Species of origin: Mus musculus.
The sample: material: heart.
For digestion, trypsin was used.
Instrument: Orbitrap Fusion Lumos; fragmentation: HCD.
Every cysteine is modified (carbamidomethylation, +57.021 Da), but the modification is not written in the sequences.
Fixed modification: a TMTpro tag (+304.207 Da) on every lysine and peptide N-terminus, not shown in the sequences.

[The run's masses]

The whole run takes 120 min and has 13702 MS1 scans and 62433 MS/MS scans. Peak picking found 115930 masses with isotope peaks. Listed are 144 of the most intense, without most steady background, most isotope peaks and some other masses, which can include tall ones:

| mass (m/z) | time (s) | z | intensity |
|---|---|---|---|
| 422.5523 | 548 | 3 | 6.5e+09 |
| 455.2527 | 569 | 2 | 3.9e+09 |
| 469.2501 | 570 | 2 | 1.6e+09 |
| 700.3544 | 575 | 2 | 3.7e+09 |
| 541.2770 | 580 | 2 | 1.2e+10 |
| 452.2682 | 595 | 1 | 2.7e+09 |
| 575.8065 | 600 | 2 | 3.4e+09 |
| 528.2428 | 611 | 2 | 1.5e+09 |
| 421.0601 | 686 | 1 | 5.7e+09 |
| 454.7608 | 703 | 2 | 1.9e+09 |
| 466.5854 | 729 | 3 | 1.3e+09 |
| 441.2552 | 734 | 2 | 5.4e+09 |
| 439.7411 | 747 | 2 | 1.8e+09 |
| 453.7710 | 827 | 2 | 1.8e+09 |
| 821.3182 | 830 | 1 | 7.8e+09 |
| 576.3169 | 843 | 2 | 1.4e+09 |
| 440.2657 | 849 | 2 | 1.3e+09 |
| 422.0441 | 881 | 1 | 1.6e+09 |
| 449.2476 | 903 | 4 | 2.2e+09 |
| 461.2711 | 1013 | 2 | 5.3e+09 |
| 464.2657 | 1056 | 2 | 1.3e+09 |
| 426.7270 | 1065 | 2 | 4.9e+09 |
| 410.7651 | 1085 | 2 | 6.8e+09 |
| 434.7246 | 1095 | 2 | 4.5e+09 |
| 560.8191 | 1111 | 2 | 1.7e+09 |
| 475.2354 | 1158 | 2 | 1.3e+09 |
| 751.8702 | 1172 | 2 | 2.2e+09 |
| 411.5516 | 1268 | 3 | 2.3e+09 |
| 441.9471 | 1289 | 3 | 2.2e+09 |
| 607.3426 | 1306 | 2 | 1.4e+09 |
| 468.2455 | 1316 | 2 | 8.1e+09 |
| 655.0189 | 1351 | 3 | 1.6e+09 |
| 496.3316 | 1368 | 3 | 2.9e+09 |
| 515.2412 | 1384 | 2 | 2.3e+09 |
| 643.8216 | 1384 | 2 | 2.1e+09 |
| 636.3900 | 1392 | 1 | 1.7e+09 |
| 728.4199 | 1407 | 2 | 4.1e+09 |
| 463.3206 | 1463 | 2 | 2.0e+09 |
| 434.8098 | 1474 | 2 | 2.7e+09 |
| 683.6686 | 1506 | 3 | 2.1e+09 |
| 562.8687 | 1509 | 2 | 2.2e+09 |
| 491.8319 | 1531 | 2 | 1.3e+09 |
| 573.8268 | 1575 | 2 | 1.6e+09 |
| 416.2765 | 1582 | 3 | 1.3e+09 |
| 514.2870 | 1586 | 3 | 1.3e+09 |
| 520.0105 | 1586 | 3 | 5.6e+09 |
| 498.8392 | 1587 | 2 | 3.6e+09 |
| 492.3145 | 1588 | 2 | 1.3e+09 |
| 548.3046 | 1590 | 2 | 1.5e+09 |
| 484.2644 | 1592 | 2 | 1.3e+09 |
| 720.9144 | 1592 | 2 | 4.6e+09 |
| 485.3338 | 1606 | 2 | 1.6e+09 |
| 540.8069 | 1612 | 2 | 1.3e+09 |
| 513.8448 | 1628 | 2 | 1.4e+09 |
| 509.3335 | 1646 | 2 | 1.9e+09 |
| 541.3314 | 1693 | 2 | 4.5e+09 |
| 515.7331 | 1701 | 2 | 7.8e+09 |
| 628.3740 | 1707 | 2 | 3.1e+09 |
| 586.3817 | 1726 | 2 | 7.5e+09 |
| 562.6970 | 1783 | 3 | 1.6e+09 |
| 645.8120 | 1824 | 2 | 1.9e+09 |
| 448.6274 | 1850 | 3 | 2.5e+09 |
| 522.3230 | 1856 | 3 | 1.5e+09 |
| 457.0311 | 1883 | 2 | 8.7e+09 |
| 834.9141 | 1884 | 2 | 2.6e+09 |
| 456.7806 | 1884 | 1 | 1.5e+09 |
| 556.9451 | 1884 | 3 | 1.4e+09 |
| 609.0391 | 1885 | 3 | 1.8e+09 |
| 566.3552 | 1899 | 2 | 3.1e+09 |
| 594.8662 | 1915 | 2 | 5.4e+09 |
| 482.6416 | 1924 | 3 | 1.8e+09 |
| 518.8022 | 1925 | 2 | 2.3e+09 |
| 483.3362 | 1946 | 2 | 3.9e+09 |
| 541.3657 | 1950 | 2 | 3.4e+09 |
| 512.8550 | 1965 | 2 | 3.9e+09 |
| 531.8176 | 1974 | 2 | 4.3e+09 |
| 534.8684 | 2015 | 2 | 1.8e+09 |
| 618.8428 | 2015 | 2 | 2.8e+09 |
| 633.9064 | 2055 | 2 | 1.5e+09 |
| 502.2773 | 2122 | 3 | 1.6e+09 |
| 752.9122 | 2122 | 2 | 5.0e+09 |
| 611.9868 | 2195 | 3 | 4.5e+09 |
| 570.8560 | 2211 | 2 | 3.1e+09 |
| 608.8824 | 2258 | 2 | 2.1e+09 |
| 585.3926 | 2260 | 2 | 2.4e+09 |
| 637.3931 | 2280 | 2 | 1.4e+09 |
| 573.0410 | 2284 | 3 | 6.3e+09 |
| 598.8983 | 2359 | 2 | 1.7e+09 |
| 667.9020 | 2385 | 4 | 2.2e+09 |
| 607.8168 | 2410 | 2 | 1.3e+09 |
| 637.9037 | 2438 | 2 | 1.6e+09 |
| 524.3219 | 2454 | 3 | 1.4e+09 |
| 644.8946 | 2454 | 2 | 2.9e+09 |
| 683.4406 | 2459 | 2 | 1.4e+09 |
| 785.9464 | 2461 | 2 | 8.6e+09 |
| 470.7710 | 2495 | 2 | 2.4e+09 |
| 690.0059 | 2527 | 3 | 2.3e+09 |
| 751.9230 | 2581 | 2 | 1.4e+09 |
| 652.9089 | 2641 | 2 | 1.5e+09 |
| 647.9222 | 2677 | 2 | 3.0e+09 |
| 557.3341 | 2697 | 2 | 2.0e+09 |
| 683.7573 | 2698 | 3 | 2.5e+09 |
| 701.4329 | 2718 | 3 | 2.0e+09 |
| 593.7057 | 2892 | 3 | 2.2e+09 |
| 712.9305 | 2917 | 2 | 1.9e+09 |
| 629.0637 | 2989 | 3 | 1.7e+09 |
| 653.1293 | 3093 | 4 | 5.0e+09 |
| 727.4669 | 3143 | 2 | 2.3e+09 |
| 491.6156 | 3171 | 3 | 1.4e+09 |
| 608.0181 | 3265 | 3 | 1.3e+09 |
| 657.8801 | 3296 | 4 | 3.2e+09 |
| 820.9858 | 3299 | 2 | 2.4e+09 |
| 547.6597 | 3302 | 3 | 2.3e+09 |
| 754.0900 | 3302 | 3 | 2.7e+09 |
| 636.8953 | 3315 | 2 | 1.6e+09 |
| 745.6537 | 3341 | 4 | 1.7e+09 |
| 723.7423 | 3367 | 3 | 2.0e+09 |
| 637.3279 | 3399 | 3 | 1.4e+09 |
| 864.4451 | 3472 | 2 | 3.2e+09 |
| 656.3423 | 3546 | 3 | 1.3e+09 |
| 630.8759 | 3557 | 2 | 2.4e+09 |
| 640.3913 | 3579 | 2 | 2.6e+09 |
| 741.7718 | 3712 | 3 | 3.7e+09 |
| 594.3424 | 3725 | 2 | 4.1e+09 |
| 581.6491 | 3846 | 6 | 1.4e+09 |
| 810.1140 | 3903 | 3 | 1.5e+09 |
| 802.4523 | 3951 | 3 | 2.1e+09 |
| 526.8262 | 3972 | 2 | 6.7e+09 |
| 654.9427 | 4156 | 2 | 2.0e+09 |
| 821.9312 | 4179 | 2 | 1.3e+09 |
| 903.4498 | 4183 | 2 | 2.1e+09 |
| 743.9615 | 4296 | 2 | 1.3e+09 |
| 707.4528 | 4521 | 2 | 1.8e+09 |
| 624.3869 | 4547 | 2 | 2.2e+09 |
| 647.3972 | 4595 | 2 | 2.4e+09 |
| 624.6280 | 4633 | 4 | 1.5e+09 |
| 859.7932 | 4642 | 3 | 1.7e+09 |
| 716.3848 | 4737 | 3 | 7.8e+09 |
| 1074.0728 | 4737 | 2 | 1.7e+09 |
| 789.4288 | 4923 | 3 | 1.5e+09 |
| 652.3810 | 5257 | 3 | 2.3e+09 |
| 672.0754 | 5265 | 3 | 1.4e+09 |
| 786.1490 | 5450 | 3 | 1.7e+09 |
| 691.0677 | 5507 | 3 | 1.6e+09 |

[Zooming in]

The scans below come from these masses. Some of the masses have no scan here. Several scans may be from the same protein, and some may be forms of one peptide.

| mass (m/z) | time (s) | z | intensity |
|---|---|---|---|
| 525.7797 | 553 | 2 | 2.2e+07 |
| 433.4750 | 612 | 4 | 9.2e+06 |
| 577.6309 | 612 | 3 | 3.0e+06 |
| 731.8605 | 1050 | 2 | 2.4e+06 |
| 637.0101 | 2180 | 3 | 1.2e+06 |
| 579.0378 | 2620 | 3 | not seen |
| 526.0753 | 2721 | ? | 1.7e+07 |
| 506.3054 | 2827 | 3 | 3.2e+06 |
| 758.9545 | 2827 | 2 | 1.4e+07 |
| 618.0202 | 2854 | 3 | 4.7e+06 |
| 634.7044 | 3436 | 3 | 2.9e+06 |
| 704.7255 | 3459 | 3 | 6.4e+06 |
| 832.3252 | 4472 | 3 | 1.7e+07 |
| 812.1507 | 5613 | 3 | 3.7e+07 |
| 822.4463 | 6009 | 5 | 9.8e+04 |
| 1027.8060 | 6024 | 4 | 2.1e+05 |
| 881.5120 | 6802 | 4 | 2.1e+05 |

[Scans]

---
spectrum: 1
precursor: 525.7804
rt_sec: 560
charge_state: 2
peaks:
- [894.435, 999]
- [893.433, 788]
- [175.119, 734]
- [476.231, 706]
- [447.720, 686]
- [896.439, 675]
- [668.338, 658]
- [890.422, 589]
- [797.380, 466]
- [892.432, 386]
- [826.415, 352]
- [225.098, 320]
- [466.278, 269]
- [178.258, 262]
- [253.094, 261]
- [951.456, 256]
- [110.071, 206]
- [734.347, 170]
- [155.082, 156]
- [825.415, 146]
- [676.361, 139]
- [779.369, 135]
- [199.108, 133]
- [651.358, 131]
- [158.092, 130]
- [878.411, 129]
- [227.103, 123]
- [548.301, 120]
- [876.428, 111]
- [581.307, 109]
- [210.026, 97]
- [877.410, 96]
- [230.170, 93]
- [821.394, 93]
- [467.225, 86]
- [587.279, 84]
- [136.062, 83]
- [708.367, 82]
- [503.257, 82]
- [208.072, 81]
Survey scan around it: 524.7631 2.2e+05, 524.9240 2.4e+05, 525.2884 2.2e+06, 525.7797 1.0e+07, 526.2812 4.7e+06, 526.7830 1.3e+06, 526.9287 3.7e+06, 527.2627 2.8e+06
Leading candidate: GGEQAER
Posterior probability: 0.90
Labelled peaks:
175.119  y1
503.257  y4
548.301  b3
676.361  b4
158.092  y1-17

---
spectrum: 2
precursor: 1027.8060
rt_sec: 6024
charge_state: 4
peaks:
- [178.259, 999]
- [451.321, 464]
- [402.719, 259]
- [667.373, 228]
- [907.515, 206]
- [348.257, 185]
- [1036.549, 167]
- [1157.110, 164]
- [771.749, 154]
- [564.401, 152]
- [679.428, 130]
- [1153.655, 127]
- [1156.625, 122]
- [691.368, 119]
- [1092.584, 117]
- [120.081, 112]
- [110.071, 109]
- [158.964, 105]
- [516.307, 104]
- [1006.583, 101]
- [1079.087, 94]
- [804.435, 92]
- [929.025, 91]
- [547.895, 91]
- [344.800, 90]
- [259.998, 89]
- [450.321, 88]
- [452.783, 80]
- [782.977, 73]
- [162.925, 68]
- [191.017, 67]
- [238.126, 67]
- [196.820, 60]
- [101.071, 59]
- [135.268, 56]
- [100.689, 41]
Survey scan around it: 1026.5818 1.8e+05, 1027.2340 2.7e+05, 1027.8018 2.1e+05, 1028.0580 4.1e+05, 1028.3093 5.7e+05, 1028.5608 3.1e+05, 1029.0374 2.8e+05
Leading candidate: SFQHLLQTLNRPDSELQLSTGN[Deamidated]GLFVNNDLK
Posterior probability: 0.45
Not ruled out: SFQHLLQTLN[Deamidated]RPDSELQLSTGNGLFVNNDLK (0.30); SFQHLLQ[Deamidated]TLNRPDSELQLSTGNGLFVNNDLK (0.05); SFQHLLQTLNRPDSELQ[Deamidated]LSTGNGLFVNNDLK (0.05)
Labelled peaks for the leading candidate:
451.321  y1
564.401  y2
679.428  y3
907.515  y5
1006.583  y6
1153.655  y7
667.373  b3
804.435  b4
402.719  b4(2+)
1092.584  b16(2+)
1156.625  b17(2+)
101.071  Q immonium
110.071  H immonium
120.081  F immonium

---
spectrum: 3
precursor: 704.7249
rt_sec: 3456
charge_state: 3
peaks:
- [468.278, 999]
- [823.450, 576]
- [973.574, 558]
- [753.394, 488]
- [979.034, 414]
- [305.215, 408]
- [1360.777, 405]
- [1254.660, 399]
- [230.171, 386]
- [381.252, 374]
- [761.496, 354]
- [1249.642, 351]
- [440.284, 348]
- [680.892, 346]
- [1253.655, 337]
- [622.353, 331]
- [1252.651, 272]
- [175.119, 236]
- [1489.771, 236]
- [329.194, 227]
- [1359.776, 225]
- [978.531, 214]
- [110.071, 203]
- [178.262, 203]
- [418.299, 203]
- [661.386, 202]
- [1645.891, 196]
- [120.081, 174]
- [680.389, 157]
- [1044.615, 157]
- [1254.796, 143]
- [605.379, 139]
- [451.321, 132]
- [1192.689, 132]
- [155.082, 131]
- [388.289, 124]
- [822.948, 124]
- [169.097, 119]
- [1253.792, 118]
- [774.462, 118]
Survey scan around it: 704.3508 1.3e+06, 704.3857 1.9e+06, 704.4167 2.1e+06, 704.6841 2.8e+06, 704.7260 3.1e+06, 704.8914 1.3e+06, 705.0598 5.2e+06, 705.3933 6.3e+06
Leading candidate: YPGMPAFAPDKPGR
Posterior probability: 0.99
Labelled peaks:
175.119  y1
329.194  y3
761.496  y4
381.252  y4(2+)
973.574  y6
1044.615  y7
1359.776  y10
680.389  y10(2+)
822.948  y13(2+)
468.278  b1
622.353  b3
753.394  b4
440.284  a1
155.082  int(PG)
169.097  int(PA)
120.081  F immonium
305.215  whole tag

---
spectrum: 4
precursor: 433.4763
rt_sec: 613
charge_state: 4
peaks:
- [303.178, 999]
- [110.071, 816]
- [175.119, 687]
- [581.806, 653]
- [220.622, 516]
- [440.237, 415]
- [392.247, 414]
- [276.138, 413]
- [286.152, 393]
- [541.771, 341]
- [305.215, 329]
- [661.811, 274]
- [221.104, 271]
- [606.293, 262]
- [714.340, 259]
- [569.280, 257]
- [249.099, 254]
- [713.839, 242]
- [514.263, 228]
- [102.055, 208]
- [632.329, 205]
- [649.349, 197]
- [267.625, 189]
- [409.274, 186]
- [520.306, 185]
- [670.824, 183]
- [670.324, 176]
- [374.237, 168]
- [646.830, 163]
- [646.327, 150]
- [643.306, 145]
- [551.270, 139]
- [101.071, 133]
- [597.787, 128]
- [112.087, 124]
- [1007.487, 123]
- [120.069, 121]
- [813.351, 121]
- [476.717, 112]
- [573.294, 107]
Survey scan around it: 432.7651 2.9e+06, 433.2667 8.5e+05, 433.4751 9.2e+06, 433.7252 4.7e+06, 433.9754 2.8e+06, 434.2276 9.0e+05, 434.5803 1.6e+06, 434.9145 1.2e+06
Leading candidate: SQELREDEHQR
Posterior probability: 0.99
Labelled peaks:
175.119  y1
303.178  y2
440.237  y3
220.622  y3(2+)
569.280  y4
813.351  y6
541.771  y8(2+)
606.293  y9(2+)
670.324  y10(2+)
392.247  b1
520.306  b2
649.349  b3
581.806  b7(2+)
646.327  b8(2+)
286.152  y2-17
551.270  y4-18
276.138  y4-18(2+)
476.717  y7-17(2+)
661.811  y10-17(2+)
573.294  b7-17(2+)
514.263  int(LRED)
101.071  Q immonium
102.055  E immonium
110.071  H immonium
112.087  R-17 immonium
305.215  whole tag
646.830  b8(2+) iso1
670.824  y10(2+) iso1

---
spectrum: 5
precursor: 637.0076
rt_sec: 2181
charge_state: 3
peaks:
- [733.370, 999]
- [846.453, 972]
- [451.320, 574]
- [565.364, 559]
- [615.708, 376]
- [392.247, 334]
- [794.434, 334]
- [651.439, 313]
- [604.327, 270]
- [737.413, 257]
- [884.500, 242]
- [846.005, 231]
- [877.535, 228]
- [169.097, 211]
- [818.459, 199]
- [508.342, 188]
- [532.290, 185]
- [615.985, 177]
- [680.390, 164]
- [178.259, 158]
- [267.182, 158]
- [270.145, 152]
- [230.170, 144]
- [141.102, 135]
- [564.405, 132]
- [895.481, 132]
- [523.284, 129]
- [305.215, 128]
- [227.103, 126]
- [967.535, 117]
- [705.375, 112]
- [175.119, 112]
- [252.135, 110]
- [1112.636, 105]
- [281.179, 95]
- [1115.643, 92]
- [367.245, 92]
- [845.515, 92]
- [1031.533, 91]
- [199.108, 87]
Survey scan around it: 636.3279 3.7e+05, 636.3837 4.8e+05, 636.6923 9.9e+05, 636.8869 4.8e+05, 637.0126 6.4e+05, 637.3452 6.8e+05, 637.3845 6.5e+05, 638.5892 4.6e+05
Leading candidate: SPDELPATGGDGGK
Posterior probability: 0.90
Labelled peaks:
451.320  y1
508.342  y2
565.364  y3
680.390  y4
737.413  y5
794.434  y6
895.481  y7
532.290  y9(2+)
392.247  b1
604.327  b3
733.370  b4
846.453  b5
523.284  y9-18(2+)
705.375  a4
818.459  a5
141.102  int(PA-28)
169.097  int(PA)
252.135  int(PAT-18)
270.145  int(PAT)
305.215  whole tag

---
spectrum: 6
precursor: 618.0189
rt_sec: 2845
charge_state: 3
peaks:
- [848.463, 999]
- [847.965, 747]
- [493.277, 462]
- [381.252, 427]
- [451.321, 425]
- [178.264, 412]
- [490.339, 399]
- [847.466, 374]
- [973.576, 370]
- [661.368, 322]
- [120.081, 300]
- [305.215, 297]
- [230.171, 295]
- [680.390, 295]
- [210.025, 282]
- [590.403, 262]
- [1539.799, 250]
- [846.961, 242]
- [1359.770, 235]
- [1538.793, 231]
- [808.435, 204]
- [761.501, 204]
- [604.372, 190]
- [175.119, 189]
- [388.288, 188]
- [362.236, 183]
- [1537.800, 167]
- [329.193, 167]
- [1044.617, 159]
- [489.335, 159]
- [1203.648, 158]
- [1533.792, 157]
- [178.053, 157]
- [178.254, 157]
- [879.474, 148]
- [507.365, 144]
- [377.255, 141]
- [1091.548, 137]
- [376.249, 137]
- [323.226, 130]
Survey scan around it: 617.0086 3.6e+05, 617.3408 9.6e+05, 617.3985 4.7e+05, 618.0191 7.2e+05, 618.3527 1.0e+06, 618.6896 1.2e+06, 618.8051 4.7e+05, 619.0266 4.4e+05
Against scan 3, the neutral mass is about 260.12 Da lighter. Shared peaks include that scan's y1, y3, y4, y4(2+), y6, y7, y10 and y10(2+). Moved by the same mass: scan 3's b3 to 362.236 (b1 here), b4 to 493.277 (b2 here).
Leading candidate: GMPAFAPDKPGR
Posterior probability: 0.99
Labelled peaks:
175.119  y1
329.193  y3
761.501  y4
381.252  y4(2+)
973.576  y6
1044.617  y7
1359.770  y10
680.390  y10(2+)
362.236  b1
493.277  b2
661.368  b4
808.435  b5
879.474  b6
1091.548  b8
120.081  F immonium
305.215  whole tag

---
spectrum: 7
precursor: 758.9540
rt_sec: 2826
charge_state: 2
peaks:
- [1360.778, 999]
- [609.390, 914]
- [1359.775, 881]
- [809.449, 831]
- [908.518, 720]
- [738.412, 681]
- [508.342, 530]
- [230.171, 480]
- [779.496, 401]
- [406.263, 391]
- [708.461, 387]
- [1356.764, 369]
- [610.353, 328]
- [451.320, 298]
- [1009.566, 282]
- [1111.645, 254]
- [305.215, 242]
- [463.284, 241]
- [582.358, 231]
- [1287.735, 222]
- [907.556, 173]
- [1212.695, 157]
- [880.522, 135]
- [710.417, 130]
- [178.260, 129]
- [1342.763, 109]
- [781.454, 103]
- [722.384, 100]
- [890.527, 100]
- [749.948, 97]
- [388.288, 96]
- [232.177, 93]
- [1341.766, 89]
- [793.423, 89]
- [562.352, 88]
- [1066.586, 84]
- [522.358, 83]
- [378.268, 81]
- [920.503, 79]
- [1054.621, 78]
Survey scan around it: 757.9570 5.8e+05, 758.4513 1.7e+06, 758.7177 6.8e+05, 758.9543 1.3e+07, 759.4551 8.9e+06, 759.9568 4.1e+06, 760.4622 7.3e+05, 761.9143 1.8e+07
Leading candidate: TGFQAVTGK
Posterior probability: 0.99
Labelled peaks:
451.320  y1
508.342  y2
609.390  y3
708.461  y4
779.496  y5
907.556  y6
1054.621  y7
1111.645  y8
406.263  b1
463.284  b2
610.353  b3
738.412  b4
809.449  b5
908.518  b6
1009.566  b7
1066.586  b8
890.527  y6-17
378.268  a1
582.358  a3
710.417  a4
781.454  a5
880.522  a6
749.948  precursor-18(2+)
305.215  whole tag
Probably co-isolated: GTVCAANDFNPDADAK, charge 3, m/z 758.72; its peaks: y2 522.358, b3 562.352, b4 722.384, b5 793.423, y6 920.503

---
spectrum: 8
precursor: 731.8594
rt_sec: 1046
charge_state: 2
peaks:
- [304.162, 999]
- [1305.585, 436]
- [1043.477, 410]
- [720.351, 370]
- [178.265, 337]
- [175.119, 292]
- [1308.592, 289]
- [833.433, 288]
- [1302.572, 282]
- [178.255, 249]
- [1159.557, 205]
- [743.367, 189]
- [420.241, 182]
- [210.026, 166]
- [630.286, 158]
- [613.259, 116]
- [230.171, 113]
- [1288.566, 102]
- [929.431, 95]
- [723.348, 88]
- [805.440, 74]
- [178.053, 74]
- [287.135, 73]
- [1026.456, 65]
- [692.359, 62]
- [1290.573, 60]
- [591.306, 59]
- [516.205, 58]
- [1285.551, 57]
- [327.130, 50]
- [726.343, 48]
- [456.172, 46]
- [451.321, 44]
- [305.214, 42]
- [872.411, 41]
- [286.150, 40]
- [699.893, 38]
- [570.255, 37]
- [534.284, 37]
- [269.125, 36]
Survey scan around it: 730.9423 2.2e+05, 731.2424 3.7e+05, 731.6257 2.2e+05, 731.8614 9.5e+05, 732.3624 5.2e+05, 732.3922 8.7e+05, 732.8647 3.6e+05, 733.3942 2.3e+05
Leading candidate: DNGELPNDER
Posterior probability: 0.99
Labelled peaks:
175.119  y1
304.162  y2
630.286  y5
743.367  y6
872.411  y7
929.431  y8
1043.477  y9
420.241  b1
534.284  b2
591.306  b3
720.351  b4
833.433  b5
1159.557  b8
286.150  y2-18
287.135  y2-17
516.205  y4-17
613.259  y5-17
726.343  y6-17
1026.456  y9-17
805.440  a5
723.348  precursor-17(2+)
327.130  int(PND)
456.172  int(PNDE)
305.214  whole tag

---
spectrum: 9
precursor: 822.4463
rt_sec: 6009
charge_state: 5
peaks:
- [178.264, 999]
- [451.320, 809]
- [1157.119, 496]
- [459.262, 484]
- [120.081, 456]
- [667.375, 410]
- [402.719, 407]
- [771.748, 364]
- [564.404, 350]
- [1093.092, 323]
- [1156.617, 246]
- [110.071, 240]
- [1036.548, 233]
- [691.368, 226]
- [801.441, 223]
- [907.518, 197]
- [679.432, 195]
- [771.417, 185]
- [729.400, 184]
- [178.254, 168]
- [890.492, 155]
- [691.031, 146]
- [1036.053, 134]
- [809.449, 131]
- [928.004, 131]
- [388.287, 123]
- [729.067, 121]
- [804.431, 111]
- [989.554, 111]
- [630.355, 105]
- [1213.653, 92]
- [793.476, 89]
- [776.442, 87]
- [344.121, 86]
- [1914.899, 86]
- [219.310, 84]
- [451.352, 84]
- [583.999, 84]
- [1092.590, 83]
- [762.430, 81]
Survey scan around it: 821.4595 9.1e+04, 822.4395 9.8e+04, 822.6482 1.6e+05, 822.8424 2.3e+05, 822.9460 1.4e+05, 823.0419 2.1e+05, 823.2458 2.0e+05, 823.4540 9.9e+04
Leading candidate: SFQHLLQTLNRPDSELQLSTGN[Deamidated]GLFVNNDLK
Posterior probability: 0.20
Not ruled out: SFQHLLQTLNRPDSELQ[Deamidated]LSTGNGLFVNNDLK (0.15); something unlisted (0.65)
Positional isomers that this scan does not fully resolve.
Labelled peaks for the leading candidate:
451.320  y1
564.404  y2
679.432  y3
793.476  y4
907.518  y5
667.375  b3
804.431  b4
402.719  b4(2+)
459.262  b5(2+)
630.355  b8(2+)
928.004  b13(2+)
1036.053  b15(2+)
691.031  b15(3+)
1092.590  b16(2+)
1156.617  b17(2+)
771.417  b17(3+)
776.442  y4-17
890.492  y5-17
989.554  y6-17
344.121  int(NND)
110.071  H immonium
120.081  F immonium
691.368  b15(3+) iso1
771.748  b17(3+) iso1
1036.548  b15(2+) iso1
1157.119  b17(2+) iso1

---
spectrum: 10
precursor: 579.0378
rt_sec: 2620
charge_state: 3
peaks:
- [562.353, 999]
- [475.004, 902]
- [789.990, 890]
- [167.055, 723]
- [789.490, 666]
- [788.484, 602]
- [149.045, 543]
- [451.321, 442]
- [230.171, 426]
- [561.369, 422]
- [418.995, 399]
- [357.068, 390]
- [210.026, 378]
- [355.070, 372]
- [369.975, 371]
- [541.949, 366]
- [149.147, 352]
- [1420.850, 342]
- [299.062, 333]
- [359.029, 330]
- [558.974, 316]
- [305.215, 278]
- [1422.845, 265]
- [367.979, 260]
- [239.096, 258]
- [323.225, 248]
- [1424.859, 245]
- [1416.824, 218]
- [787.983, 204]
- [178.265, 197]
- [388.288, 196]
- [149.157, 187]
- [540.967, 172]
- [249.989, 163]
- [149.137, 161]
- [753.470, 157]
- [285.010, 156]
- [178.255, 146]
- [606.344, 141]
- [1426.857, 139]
Leading candidate: no peptide assigned

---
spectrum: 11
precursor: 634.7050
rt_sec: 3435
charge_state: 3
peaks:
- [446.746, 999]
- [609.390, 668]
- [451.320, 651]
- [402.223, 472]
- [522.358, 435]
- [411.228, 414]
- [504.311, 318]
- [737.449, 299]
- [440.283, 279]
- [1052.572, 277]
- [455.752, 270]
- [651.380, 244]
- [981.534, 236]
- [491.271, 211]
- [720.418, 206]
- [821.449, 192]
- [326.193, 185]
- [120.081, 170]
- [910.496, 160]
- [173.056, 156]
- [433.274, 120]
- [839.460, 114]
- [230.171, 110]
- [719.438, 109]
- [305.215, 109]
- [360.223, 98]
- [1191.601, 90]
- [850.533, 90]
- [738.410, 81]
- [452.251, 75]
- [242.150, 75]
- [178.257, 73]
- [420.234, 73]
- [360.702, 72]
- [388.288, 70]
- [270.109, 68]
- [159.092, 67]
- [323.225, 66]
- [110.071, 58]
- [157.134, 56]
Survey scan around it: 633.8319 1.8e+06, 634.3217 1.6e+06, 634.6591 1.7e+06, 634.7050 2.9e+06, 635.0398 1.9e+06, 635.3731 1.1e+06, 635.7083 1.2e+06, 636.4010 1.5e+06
Leading candidate: QAFSTAAALQSAK
Posterior probability: 0.99
Labelled peaks:
451.320  y1
522.358  y2
609.390  y3
737.449  y4
850.533  y5
433.274  b1
504.311  b2
651.380  b3
738.410  b4
839.460  b5
910.496  b6
981.534  b7
1052.572  b8
719.438  y4-18
720.418  y4-17
360.223  y4-18(2+)
821.449  b5-18
242.150  int(LQ)
120.081  F immonium
305.215  whole tag

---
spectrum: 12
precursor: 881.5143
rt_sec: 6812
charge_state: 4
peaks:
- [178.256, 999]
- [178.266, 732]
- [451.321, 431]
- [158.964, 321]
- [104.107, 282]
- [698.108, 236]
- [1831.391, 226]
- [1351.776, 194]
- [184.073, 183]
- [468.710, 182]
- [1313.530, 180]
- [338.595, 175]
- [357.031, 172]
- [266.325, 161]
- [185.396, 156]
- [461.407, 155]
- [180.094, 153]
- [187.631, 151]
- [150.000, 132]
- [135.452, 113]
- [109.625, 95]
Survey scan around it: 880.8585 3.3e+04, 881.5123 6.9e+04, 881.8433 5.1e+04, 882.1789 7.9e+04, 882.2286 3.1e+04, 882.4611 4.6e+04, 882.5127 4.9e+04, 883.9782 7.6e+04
Leading candidate: not identified

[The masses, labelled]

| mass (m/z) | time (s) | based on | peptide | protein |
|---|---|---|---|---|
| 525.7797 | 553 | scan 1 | GGEQAER | Fn3krp |
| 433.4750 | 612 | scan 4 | SQELREDEHQR | Afg1l |
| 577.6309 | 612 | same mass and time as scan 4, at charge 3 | SQELREDEHQR | Afg1l |
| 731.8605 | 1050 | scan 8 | DNGELPNDER | Nrcam |
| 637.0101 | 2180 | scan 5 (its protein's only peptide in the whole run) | SPDELPATGGDGGK | Diaph1 (rests on one peptide) |
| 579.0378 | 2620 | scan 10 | unknown | - |
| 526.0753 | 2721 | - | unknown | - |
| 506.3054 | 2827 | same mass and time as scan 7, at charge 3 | TGFQAVTGK | Eif2s2 |
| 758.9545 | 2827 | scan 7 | TGFQAVTGK | Eif2s2 |
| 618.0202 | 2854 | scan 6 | GMPAFAPDKPGR | Pon3 |
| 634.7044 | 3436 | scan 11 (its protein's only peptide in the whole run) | QAFSTAAALQSAK | Tbc1d4 (rests on one peptide) |
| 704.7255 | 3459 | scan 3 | YPGMPAFAPDKPGR | Pon3 |
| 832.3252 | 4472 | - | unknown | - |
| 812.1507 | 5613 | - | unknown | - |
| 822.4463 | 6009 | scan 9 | SFQHLLQTLNRPDSELQLSTGN[Deamidated]GLFVNNDLK (only a guess) | Serpina1d (or a close relative), if the peptide is right |
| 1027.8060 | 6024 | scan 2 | SFQHLLQTLNRPDSELQLSTGN[Deamidated]GLFVNNDLK (uncertain) | Serpina1d (or a close relative) |
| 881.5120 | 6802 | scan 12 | unknown | - |

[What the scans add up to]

- Scans 3 and 6: 2 peptides of Serum paraoxonase/lactonase 3 (Pon3, Q62087). These scans cover residues 71-84 of its 354 residues.